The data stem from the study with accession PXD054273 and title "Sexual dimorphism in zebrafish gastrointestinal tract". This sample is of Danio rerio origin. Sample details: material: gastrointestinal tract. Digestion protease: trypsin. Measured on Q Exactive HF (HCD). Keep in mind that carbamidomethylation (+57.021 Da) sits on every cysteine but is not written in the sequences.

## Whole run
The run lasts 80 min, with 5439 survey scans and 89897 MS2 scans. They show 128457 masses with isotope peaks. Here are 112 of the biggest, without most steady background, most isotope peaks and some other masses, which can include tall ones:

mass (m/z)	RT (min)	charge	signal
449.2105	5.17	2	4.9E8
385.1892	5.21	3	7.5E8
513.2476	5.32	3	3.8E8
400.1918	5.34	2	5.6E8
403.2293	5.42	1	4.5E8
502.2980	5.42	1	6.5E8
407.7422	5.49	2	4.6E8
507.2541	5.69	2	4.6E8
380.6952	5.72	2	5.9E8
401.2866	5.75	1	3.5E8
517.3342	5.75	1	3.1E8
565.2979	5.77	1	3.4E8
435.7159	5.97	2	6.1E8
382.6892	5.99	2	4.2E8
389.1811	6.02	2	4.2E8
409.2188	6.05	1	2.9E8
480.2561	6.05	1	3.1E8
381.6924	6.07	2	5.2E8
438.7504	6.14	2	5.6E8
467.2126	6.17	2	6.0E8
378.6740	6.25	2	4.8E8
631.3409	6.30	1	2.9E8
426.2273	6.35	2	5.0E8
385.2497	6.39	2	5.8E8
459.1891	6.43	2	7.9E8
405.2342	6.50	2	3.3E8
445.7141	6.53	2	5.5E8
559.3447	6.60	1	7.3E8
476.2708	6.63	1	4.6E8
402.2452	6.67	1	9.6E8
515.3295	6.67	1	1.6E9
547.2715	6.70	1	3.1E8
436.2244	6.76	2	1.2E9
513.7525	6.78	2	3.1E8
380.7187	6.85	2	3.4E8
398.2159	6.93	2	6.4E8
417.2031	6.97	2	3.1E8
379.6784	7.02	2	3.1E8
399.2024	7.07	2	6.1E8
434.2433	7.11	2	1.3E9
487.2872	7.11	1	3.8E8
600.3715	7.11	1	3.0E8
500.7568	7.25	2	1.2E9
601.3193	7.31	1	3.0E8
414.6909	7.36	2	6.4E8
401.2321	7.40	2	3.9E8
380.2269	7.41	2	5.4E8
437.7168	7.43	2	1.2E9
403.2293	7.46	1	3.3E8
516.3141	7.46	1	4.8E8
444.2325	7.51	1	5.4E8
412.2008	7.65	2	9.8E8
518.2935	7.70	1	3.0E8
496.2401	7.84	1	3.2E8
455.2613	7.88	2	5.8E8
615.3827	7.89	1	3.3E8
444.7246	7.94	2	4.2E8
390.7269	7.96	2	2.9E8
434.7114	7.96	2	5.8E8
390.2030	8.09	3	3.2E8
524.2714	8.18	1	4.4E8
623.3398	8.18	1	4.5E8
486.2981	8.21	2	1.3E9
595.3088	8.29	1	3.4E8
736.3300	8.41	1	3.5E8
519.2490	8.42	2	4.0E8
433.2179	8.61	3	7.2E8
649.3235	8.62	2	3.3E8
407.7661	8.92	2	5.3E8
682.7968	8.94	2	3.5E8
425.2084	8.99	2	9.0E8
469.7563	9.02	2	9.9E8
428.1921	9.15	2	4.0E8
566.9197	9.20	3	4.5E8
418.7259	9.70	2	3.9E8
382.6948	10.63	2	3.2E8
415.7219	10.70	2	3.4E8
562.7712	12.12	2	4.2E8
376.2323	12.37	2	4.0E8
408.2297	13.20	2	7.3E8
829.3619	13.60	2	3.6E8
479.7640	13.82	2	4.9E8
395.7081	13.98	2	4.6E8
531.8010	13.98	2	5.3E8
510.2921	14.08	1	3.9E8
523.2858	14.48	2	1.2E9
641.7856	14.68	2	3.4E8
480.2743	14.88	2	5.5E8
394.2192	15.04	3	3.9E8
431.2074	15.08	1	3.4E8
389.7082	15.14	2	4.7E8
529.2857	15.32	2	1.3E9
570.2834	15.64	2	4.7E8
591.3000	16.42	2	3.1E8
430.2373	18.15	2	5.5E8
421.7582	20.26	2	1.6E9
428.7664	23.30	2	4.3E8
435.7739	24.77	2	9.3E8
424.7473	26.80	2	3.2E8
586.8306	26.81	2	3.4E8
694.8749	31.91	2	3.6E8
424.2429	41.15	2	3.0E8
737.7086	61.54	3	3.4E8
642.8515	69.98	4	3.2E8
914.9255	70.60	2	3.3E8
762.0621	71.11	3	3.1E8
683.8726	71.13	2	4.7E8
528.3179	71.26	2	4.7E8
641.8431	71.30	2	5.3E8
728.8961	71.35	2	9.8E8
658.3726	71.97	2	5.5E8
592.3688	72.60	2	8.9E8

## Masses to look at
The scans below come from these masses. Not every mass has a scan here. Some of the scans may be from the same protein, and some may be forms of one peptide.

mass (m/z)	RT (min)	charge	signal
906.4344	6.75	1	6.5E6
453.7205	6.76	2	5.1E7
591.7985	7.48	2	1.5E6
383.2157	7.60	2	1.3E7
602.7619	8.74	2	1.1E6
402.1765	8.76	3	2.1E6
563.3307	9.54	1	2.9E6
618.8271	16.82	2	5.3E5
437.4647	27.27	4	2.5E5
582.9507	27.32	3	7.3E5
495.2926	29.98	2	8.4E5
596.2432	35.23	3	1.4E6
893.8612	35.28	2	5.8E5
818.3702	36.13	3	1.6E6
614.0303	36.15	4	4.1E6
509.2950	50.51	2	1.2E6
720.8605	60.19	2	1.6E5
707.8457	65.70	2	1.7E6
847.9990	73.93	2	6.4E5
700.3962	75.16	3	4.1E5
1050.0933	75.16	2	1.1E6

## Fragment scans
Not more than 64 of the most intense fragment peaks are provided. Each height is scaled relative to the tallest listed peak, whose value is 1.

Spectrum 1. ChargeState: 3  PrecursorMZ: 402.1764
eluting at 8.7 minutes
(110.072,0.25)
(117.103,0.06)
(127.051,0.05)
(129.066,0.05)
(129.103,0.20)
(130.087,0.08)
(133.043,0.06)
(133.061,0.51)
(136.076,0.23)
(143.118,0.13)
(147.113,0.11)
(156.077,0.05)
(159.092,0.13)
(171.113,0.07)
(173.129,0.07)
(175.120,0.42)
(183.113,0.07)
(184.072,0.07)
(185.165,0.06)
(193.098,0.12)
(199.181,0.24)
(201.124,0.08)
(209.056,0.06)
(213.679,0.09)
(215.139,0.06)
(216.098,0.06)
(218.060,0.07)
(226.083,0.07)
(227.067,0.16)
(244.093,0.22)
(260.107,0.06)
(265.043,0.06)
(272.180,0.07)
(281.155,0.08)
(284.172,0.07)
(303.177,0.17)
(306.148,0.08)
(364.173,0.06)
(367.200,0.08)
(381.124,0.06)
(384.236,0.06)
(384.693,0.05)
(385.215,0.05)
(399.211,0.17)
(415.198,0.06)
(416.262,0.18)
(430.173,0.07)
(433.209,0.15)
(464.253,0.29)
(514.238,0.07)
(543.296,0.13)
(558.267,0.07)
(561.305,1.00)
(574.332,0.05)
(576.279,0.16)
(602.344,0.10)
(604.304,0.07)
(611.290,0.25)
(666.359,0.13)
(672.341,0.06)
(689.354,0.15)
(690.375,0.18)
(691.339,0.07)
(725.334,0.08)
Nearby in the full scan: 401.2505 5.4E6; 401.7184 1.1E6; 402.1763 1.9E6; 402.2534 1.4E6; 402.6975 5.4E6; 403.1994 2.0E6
Explained peaks: 175.120 is y1 +R, 399.211 is y3 +SH, 514.238 is y4 +D, 611.290 is y5 +P, 306.148 is y5++, 725.334 is y6 +N, 260.107 is b2 +VC, 110.072 is H immonium, 133.043 is C(cam) immonium, 136.076 is Y immonium
Putative peptide: VCGYNPDSHR [99%]
Protein: Interferon-induced protein with tetratricopeptide repeats 15 (ifit15, A0A8M1P5X8)

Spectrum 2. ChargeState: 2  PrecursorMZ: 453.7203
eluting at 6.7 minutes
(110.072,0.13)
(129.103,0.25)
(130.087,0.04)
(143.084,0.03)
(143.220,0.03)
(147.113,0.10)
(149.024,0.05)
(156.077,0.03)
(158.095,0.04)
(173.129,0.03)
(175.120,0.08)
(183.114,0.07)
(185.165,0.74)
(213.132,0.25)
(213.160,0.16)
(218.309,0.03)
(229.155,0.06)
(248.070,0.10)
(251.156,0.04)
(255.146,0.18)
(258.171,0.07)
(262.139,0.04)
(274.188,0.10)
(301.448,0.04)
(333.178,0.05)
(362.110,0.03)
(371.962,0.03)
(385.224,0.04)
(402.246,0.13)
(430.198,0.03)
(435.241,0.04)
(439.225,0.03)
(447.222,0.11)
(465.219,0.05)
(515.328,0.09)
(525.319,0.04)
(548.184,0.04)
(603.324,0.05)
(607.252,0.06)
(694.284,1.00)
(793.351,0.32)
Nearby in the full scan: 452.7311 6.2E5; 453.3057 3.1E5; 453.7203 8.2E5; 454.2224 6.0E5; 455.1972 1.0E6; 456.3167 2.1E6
Explained peaks: 147.113 is y1 +K, 262.139 is y2 +D, 333.178 is y3 +A, 447.222 is y4 +N, 607.252 is y5 +C, 694.284 is y6 +S, 793.351 is y7 +V, 213.160 is b2 +IV, 129.103 is y1-H2O, 130.087 is y1-NH3, 430.198 is y4-NH3, 185.165 is a2, 248.070 is int(SC)
Putative peptide: IVSCNADK [99%]
Protein: Phospholipase A2 (pla2g1b, A9C458)

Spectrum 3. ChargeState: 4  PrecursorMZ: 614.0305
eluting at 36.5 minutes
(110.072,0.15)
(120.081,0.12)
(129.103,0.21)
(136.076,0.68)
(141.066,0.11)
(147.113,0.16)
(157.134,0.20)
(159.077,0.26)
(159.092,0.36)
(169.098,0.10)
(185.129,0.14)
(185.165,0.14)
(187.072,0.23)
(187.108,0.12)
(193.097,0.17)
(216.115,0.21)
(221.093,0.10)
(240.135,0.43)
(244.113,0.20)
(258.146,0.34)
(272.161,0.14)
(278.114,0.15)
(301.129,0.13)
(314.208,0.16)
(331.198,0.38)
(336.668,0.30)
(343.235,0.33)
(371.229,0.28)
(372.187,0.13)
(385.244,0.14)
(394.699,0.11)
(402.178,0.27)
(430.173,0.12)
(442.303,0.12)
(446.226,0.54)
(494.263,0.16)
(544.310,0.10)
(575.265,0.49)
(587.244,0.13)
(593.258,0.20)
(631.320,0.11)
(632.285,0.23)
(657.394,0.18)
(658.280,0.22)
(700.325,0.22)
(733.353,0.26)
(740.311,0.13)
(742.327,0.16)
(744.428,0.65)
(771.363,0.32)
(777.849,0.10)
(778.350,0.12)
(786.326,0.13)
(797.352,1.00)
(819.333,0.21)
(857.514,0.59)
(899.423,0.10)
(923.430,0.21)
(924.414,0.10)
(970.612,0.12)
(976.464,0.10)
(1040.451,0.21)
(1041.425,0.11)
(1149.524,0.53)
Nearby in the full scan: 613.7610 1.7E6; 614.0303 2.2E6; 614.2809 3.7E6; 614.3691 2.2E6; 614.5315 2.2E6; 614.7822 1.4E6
Explained peaks: 147.113 is y1 +K, 331.198 is y3 +PS, 494.263 is y4 +Y, 631.320 is y5 +H, 923.430 is y7 +YE, 1149.524 is y9 +PE, 575.265 is y9++, 632.285 is y10++ +N, 742.327 is y12++ +GY, 777.849 is y13++ +A, 185.129 is b2 +IA, 700.325 is b6, 771.363 is b7 +A, 899.423 is b8 +Q, 129.103 is y1-H2O, 157.134 is a2, 430.173 is int(YEH), 819.333 is int(PEYEHY), 110.072 is H immonium, 120.081 is F immonium, 136.076 is Y immonium, 778.350 is y13++ M+1
Putative peptide: IAAHCFAQAGYNPEYEHYPSK [99%]
Protein: Phospholipase A2 (pla2g1b, A9C458)

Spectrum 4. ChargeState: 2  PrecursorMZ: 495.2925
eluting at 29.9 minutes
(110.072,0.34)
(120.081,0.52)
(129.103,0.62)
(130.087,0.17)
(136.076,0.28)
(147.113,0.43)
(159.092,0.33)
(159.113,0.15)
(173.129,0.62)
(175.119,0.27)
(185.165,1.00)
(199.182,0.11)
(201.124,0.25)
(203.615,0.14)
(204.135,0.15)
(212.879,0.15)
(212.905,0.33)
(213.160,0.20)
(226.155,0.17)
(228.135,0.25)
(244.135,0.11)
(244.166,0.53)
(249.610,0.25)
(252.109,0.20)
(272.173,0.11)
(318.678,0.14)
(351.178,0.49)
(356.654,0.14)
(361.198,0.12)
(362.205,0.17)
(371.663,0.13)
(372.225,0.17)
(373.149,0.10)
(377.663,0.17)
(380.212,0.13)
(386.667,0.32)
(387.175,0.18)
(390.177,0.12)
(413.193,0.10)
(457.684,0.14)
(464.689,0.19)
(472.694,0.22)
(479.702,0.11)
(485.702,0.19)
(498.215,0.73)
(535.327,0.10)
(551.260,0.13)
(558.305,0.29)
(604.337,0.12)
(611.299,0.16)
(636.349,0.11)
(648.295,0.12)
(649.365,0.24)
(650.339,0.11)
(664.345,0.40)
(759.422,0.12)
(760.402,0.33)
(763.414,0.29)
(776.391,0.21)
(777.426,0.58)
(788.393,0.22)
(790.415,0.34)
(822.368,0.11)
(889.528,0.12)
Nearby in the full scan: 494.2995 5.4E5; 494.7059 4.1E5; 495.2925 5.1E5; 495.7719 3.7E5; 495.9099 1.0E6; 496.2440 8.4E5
Explained peaks: 147.113 is y1 +K, 535.327 is y4 +FQI, 649.365 is y5 +N, 777.426 is y6 +Q, 213.160 is b2 +LV, 129.103 is y1-H2O, 130.087 is y1-NH3, 760.402 is y6-NH3, 185.165 is a2, 390.177 is int(QNF), 120.081 is F immonium
Putative peptide: LVQNFQIK [99%]
Protein: Phosphodiesterase (pde5ab, A0A8M2BE10)
Probable second peptide in the scan: HNVM[Oxidation]ISTEWGAPK, 3+, precursor 495.91. Ions: 244.166 is y2, 252.109 is b2, 351.178 is b3, 372.225 is y4, 498.215 is b4, 558.305 is y5, 611.299 is b5, 788.393 is y7

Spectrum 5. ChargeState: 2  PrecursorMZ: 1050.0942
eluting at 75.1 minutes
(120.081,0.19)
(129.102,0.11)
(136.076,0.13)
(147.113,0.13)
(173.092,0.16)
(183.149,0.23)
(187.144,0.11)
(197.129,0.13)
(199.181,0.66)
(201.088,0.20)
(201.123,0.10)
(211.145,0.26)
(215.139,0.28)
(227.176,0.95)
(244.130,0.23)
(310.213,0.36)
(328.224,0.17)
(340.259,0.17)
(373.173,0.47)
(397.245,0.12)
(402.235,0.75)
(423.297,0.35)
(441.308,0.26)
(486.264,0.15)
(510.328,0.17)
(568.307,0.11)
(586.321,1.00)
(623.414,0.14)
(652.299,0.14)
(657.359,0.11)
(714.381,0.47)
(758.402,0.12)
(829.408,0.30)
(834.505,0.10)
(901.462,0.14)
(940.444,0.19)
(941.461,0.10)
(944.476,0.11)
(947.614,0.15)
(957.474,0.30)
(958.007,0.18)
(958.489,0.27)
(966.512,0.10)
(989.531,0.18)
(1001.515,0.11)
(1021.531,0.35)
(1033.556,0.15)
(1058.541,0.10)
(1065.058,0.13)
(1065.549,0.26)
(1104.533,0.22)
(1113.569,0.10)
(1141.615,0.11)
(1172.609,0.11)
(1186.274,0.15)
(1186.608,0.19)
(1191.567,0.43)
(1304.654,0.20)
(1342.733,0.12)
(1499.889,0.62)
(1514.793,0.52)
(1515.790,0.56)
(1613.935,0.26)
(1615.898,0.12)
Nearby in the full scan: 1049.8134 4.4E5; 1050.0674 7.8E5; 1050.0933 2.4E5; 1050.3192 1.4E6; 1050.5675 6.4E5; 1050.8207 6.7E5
Explained peaks: 147.113 is y1 +K, 834.505 is y7, 1499.889 is y13, 1613.935 is y14 +N, 173.092 is b2 +TA, 244.130 is b3 +A, 373.173 is b4 +E, 129.102 is y1-H2O, 136.076 is Y immonium
Putative peptide: TAAEINPNDLLLQALYLVK [90%]
Protein: Interferon-induced protein with tetratricopeptide repeats 15 (ifit15, A0A8M1P5X8)

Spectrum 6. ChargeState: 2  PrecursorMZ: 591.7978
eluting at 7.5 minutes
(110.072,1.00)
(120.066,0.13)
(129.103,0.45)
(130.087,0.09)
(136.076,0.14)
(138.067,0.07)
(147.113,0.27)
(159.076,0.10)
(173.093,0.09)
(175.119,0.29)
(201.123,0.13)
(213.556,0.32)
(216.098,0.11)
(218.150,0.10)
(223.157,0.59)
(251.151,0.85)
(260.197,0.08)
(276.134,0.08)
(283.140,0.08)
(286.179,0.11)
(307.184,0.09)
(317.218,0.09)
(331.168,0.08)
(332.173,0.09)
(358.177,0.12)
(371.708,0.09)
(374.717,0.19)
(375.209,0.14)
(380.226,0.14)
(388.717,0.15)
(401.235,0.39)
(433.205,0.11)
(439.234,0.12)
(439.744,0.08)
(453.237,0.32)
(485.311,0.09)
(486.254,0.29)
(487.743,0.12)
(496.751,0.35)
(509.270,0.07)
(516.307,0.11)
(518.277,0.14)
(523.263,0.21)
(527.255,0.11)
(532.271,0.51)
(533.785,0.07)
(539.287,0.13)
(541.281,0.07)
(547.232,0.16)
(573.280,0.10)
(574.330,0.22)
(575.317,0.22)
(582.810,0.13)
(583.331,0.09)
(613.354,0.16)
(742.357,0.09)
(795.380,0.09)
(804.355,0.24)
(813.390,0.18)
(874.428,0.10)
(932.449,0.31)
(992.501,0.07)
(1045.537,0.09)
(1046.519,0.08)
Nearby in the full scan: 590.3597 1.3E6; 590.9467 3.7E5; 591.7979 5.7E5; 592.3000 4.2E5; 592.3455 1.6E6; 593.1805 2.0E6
Explained peaks: 120.066 is y1 +T, 804.355 is y7, 932.449 is y8 +K, 1045.537 is y9 +L, 251.151 is b2 +HL, 613.354 is b5 +KPH, 307.184 is b5++, 388.717 is b6++ +Y, 453.237 is b7++ +E, 992.501 is b8 +S, 496.751 is b8++, 532.271 is b9++ +A, 173.093 is y2-H2O, 487.743 is b8-H2O++, 1046.519 is b9-NH3, 223.157 is a2, 159.076 is int(SA), 110.072 is H immonium, 136.076 is Y immonium
Putative peptide: HLKPHYESAT [99%]
Protein: FinTRIM family, member 82 (ftr82, Q08CC1)

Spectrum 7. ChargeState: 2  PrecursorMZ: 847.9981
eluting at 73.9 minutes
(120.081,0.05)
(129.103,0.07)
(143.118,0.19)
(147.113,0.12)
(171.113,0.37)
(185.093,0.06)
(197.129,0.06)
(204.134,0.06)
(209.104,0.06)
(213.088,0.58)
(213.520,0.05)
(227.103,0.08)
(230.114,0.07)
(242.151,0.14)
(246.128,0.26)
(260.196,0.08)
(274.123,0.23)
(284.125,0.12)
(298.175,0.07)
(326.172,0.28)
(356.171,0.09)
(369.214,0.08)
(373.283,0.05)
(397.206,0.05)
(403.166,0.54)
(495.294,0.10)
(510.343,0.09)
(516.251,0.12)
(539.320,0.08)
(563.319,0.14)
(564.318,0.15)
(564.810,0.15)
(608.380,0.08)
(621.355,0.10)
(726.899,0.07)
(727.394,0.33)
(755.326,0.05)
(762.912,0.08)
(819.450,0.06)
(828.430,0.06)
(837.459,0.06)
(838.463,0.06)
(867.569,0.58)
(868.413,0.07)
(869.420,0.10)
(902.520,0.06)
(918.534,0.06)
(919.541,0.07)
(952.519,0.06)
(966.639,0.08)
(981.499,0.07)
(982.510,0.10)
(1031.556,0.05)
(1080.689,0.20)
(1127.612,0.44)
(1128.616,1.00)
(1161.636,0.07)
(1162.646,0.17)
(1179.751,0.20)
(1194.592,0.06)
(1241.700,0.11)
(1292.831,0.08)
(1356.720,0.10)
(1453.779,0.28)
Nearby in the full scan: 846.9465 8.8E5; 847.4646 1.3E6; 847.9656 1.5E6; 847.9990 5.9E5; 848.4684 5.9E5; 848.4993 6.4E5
Explained peaks: 147.113 is y1 +K, 260.196 is y2 +L, 373.283 is y3 +I, 867.569 is y8, 966.639 is y9 +V, 1080.689 is y10 +N, 1179.751 is y11 +V, 1292.831 is y12 +I, 274.123 is b2 +CL, 403.166 is b3 +E, 516.251 is b4 +I, 828.430 is b7 +VNV, 982.510 is b9 +PG, 129.103 is y1-H2O, 246.128 is a2, 495.294 is int(PGLNI), 608.380 is int(PGLNII)
Putative peptide: CLEIVNVPGLNIILK [99%]
Protein: Interferon-induced protein with tetratricopeptide repeats 15 (ifit15, A0A8M1P5X8)

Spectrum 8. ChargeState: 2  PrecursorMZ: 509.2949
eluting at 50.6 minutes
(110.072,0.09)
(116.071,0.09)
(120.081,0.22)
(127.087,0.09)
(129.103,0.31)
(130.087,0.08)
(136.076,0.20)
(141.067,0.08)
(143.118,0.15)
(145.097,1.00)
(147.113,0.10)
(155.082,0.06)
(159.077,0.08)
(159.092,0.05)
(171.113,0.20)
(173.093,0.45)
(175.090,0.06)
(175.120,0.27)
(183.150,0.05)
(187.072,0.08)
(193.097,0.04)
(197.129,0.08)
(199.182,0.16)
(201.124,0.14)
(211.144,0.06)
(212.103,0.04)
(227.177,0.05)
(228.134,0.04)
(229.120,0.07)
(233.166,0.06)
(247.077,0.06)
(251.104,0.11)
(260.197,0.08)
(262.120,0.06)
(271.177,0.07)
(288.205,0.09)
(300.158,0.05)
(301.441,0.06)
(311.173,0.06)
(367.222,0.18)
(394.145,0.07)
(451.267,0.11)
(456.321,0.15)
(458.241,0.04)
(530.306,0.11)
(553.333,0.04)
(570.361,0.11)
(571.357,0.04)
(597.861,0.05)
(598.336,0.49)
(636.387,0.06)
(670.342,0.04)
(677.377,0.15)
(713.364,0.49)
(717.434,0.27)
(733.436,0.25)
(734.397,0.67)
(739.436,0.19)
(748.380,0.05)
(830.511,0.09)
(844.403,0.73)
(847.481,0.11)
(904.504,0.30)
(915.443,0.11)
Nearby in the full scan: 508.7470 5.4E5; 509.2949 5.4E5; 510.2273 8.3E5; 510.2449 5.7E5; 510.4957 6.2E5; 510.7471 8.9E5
Explained peaks: 175.120 is y1 +R, 288.205 is y2 +I, 530.306 is y4 +NQ, 677.377 is y5 +F, 734.397 is y6 +G, 847.481 is y7 +L, 904.504 is y8 +G, 171.113 is b2 +LG, 271.177 is y2-NH3, 713.364 is b7-NH3, 143.118 is a2, 228.134 is int(GLG), 120.081 is F immonium
Putative peptide: LGLGFNQIR [99%]
Protein: Biglycan (bgnb, B7ZDB5)

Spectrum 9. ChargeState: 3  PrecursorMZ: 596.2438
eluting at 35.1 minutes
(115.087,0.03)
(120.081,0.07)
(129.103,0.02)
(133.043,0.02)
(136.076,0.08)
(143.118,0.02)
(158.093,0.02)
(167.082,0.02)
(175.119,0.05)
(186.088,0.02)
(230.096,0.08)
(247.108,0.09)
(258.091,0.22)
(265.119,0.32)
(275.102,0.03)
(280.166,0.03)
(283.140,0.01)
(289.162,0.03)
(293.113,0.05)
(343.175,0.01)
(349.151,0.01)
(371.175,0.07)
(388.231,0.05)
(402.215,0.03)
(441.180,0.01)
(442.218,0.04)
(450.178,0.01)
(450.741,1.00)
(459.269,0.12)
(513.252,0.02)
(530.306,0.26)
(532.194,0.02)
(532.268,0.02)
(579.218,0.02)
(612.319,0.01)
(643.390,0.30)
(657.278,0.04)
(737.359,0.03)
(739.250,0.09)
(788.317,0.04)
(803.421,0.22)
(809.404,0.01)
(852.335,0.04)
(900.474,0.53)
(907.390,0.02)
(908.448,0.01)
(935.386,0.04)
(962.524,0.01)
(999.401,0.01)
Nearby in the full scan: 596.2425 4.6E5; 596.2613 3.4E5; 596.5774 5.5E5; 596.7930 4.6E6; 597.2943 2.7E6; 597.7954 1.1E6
Explained peaks: 175.119 is y1 +R, 450.178 is y3 +CD, 579.218 is y4 +E, 739.250 is y5 +C, 852.335 is y6 +I, 999.401 is y7 +F, 657.278 is b5, 788.317 is b6 +M, 935.386 is b7 +F, 158.093 is y1-NH3, 907.390 is a7, 120.081 is F immonium, 133.043 is C(cam) immonium
Putative peptide: NRPCEMFICECDR [90%]
Protein: Phospholipase A2 (pla2g1b, A9C458)
Probable second peptide in the scan: EYPCLAAVNR, 2+, precursor 596.79. Ions: 289.162 is y2, 293.113 is b2, 388.231 is y3, 459.269 is y4, 530.306 is y5, 643.390 is y6, 803.421 is y7, 900.474 is y8

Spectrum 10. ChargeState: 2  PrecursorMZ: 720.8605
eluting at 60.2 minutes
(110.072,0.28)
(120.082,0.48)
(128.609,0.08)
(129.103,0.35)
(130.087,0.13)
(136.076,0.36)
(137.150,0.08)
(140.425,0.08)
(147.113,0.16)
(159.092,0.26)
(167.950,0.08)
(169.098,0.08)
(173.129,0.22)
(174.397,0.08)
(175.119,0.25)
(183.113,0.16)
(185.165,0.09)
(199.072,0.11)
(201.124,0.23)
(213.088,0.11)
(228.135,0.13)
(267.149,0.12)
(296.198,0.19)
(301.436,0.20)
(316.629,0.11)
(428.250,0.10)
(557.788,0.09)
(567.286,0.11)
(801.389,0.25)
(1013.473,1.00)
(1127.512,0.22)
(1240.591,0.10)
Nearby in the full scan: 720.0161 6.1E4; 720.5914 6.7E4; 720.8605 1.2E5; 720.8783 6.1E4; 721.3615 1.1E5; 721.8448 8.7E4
Explained peaks: 175.119 is y1 +R, 567.286 is y5, 801.389 is y7 +FS, 1013.473 is y9 +PD, 1127.512 is y10 +N, 1240.591 is y11 +L, 201.124 is b2 +VT, 428.250 is b4 +LN, 183.113 is b2-H2O, 296.198 is b3-H2O, 173.129 is a2, 213.088 is int(PD), 228.135 is int(LN), 120.082 is F immonium
Putative peptide: VTLNPDFSFSSAR [99%]
Protein: FinTRIM family, member 82 (ftr82, Q08CC1)

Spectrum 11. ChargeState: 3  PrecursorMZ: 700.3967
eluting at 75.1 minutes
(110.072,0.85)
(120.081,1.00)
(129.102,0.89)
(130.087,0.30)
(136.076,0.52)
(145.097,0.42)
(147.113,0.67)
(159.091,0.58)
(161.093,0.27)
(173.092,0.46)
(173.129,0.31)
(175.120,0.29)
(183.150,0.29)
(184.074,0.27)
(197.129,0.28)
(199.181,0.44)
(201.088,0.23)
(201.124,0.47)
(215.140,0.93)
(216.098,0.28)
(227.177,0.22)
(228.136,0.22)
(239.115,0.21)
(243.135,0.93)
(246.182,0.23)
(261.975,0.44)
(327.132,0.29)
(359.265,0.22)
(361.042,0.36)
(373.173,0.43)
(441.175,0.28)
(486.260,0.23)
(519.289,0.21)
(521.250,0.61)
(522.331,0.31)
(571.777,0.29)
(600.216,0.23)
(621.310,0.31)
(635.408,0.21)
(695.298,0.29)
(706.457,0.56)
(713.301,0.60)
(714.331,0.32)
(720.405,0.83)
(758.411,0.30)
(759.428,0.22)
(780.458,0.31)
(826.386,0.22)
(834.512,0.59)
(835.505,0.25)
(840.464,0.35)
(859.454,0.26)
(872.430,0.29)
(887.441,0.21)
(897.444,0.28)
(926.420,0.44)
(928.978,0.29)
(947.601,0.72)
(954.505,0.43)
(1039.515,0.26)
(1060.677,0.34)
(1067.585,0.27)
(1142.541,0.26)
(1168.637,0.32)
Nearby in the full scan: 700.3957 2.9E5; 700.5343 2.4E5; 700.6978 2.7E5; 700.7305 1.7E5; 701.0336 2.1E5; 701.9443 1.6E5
Same neutral mass as scan 5, in a different charge state and at about the same time. Shared peaks include scan 5's b2, b4, y1 and y7.
Explained peaks: 147.113 is y1 +K, 246.182 is y2 +V, 359.265 is y3 +L, 522.331 is y4 +Y, 635.408 is y5 +L, 706.457 is y6 +A, 834.512 is y7 +Q, 947.601 is y8 +L, 1060.677 is y9 +L, 173.092 is b2 +TA, 373.173 is b4 +AE, 486.260 is b5 +I, 926.420 is b9, 1039.515 is b10 +L, 129.102 is y1-H2O, 130.087 is y1-NH3, 145.097 is a2, 327.132 is int(PND), 441.175 is int(NPND), 136.076 is Y immonium
Putative peptide: TAAEINPNDLLLQALYLVK [99%]
Protein: Interferon-induced protein with tetratricopeptide repeats 15 (ifit15, A0A8M1P5X8)

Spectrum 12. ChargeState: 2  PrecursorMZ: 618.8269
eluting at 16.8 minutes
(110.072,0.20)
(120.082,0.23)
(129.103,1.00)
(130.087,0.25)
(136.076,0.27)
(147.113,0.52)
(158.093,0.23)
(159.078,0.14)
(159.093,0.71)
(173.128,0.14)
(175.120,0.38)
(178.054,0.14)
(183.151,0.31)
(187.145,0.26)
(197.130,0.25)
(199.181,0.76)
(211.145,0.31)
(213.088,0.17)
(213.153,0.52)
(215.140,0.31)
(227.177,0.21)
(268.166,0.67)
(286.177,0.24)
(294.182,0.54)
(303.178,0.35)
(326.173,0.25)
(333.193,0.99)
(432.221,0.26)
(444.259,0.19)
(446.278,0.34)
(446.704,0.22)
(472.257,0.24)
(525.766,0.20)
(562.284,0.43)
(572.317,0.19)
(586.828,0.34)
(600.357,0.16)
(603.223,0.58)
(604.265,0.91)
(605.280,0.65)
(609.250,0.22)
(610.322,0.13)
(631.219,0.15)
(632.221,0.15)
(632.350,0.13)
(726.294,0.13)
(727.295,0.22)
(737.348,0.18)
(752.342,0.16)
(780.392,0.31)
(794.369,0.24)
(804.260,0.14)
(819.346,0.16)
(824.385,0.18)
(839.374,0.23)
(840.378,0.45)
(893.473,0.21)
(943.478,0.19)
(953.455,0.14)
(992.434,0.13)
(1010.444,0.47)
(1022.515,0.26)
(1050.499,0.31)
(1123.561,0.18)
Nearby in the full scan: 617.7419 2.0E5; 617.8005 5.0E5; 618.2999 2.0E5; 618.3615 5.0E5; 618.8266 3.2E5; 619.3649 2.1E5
Explained peaks: 147.113 is y1 +K, 294.182 is y2 +F, 780.392 is y6, 893.473 is y7 +L, 1022.515 is y8 +E, 1123.561 is y9 +T, 562.284 is y9++, 215.140 is b2 +IT, 943.478 is b8, 129.103 is y1-H2O, 130.087 is y1-NH3, 197.130 is b2-H2O, 326.173 is b3-H2O, 187.145 is a2, 610.322 is parent-NH3++, 120.082 is F immonium
Putative peptide: ITELKENDFK [70%]; or ITEIKENDFK [30%]
Protein: Biglycan (bgnb, B7ZDB5)

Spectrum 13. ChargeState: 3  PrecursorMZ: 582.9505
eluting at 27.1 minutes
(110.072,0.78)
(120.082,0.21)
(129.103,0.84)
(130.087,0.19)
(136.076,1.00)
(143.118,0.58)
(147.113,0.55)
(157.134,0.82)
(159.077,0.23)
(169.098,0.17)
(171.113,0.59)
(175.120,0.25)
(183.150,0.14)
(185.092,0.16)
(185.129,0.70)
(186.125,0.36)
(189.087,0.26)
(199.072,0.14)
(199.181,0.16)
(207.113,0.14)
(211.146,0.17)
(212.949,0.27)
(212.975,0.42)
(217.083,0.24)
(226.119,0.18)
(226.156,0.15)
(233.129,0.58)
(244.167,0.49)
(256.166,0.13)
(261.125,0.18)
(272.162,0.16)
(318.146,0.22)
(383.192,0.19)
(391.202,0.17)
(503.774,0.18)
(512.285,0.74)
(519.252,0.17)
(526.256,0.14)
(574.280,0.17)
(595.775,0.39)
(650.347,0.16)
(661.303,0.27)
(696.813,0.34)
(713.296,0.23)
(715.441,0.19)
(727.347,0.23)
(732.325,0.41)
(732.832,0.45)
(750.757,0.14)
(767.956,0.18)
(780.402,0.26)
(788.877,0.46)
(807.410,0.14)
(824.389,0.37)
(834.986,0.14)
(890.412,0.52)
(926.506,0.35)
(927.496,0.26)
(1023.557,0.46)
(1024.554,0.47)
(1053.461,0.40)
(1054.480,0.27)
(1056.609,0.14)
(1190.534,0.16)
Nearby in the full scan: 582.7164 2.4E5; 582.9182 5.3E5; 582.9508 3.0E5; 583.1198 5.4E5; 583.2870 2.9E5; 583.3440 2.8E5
Explained peaks: 175.120 is y1 +R, 519.252 is y4 +NTE, 727.347 is y6 +AH, 890.412 is y7 +Y, 1053.461 is y8 +Y, 1190.534 is y9 +H, 595.775 is y9++, 661.303 is y10++ +M, 696.813 is y11++ +A, 732.325 is y12++ +A, 788.877 is y13++ +L, 824.389 is y14++ +A, 171.113 is b2 +VA, 143.118 is a2, 256.166 is int(ALA), 110.072 is H immonium, 136.076 is Y immonium, 732.832 is y12++ M+1
Putative peptide: VALAAMHYYAHNTER [99%]
Protein: Interferon-induced protein with tetratricopeptide repeats 15 (ifit15, A0A8M1P5X8)

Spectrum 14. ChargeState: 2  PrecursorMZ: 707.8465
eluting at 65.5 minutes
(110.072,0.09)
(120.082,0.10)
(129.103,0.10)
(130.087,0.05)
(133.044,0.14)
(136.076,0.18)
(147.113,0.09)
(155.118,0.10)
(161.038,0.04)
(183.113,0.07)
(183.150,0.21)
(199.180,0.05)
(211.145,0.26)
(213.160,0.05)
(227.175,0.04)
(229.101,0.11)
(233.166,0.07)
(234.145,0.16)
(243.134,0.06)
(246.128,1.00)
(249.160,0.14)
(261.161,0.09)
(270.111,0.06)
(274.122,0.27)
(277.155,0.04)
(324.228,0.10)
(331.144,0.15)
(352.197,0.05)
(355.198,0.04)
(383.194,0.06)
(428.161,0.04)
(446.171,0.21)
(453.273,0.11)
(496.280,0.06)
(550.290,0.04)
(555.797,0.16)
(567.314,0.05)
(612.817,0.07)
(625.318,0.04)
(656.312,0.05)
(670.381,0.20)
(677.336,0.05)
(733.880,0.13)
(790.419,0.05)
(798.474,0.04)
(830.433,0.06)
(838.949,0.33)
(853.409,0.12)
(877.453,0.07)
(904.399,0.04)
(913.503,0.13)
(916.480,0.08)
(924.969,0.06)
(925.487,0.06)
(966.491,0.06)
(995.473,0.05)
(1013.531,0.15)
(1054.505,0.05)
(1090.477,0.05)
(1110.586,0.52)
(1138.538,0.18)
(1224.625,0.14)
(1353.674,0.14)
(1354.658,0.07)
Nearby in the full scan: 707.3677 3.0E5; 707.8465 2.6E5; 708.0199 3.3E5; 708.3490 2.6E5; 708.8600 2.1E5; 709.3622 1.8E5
Explained peaks: 853.409 is y7, 966.491 is y8 +I, 1138.538 is y10 +GD, 277.155 is b2 +YL, 249.160 is a2, 120.082 is F immonium, 136.076 is Y immonium
Putative peptide: YLGDISFDESIR [90%]
Protein: Interferon-induced protein with tetratricopeptide repeats 15 (ifit15, A0A8M1P5X8)

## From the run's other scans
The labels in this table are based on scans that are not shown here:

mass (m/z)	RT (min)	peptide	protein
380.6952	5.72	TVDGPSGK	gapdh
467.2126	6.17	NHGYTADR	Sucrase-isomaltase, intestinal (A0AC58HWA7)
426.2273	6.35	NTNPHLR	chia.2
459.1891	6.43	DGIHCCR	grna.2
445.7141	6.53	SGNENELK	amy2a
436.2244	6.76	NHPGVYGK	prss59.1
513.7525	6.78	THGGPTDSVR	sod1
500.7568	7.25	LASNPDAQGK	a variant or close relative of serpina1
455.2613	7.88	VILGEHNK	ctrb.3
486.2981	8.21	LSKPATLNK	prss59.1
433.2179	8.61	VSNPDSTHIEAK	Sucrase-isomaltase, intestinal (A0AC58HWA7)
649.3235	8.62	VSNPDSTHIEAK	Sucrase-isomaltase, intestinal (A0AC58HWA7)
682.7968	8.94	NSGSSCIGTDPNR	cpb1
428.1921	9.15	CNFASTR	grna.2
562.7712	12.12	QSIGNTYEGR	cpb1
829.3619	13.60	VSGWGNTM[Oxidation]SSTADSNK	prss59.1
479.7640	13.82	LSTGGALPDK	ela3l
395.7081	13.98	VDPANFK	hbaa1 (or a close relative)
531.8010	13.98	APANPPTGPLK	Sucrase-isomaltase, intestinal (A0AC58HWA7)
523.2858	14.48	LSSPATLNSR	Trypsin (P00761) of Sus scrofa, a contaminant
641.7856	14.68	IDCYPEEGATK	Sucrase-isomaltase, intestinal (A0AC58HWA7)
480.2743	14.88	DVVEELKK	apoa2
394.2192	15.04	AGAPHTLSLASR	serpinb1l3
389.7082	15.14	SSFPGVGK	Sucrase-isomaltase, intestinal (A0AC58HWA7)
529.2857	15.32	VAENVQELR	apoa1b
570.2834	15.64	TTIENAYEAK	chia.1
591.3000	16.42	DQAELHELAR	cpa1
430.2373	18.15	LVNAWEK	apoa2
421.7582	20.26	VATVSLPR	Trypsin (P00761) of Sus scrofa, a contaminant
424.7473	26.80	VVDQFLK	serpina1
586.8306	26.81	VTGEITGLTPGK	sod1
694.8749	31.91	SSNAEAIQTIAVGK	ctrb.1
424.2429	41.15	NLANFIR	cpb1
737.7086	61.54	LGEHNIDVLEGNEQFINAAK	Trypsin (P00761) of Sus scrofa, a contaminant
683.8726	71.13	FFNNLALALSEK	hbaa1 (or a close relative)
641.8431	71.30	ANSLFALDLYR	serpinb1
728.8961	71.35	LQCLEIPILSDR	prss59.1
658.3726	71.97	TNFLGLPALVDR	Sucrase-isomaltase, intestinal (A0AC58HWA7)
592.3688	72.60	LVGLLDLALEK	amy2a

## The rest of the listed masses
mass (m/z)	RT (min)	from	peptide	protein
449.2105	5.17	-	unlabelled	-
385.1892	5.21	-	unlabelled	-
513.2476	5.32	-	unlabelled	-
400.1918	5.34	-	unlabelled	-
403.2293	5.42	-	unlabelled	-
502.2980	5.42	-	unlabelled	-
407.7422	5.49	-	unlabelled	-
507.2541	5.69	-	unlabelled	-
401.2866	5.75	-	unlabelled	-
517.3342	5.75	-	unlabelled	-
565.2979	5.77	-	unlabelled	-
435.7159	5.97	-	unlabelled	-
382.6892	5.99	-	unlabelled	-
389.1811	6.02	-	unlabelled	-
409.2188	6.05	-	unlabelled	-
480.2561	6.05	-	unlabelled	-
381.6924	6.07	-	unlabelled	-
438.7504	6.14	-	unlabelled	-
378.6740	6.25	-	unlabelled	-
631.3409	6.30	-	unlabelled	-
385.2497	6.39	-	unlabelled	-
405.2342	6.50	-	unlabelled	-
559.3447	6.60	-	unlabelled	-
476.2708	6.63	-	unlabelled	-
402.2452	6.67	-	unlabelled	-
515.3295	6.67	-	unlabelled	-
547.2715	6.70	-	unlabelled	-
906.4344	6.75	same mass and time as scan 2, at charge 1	IVSCNADK	pla2g1b
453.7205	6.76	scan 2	IVSCNADK	pla2g1b
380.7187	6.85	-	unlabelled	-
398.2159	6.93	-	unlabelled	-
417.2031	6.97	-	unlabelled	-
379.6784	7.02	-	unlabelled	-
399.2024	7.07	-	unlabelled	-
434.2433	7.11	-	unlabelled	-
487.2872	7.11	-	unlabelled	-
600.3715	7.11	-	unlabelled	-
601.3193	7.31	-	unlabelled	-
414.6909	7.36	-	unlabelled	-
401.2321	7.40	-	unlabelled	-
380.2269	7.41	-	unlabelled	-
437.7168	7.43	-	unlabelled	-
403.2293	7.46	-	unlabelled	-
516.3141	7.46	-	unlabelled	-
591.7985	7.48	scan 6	HLKPHYESAT	ftr82
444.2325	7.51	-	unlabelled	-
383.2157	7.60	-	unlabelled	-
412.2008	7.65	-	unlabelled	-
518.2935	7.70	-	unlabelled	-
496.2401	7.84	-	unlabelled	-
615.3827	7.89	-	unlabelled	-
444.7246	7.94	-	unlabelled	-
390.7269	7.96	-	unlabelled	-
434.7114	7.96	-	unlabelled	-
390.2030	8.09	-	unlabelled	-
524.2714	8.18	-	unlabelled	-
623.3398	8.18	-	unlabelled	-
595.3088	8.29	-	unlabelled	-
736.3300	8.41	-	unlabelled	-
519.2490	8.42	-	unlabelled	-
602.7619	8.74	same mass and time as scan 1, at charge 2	VCGYNPDSHR	ifit15
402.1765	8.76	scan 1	VCGYNPDSHR	ifit15
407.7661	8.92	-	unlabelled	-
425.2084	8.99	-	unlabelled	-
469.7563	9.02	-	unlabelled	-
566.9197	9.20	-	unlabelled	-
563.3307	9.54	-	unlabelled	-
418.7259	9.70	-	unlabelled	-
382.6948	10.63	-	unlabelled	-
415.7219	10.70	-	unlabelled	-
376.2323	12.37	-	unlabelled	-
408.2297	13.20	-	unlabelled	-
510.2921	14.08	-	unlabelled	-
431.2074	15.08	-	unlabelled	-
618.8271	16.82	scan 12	ITELKENDFK (I or L uncertain)	bgnb
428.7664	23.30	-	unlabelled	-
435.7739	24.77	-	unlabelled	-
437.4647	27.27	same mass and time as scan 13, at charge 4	VALAAMHYYAHNTER	ifit15
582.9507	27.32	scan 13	VALAAMHYYAHNTER	ifit15
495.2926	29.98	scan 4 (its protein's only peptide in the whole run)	LVQNFQIK	pde5ab (rests on one peptide)
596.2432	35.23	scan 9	NRPCEMFICECDR	pla2g1b
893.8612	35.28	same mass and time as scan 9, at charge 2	NRPCEMFICECDR	pla2g1b
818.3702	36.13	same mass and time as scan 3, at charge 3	IAAHCFAQAGYNPEYEHYPSK	pla2g1b
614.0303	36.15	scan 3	IAAHCFAQAGYNPEYEHYPSK	pla2g1b
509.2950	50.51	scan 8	LGLGFNQIR	bgnb
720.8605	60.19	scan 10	VTLNPDFSFSSAR	ftr82
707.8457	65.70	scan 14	YLGDISFDESIR	ifit15
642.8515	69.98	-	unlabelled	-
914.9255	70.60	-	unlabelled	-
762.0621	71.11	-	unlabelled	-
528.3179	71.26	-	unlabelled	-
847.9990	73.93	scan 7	CLEIVNVPGLNIILK	ifit15
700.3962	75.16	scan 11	TAAEINPNDLLLQALYLVK	ifit15
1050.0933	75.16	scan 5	TAAEINPNDLLLQALYLVK	ifit15

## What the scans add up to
- Scans 1, 5, 7, 11, 13 and 14: 5 peptides of Interferon-induced protein with tetratricopeptide repeats 15 (ifit15, A0A8M1P5X8). These scans cover residues 201-219, 239-265, 316-325 and 328-342 of its 429 residues.
- Scans 2, 3 and 9: 3 peptides of Phospholipase A2 (pla2g1b, A9C458). These scans cover residues 107-148 of its 151 residues.
- Scans 6 and 10: 2 peptides of FinTRIM family, member 82 (ftr82, Q08CC1). These scans cover residues 125-134 and 322-334 of its 573 residues.
- Scans 8 and 12: 2 peptides of Biglycan (bgnb, B7ZDB5). These scans cover residues 108-117 and 264-272 of its 374 residues.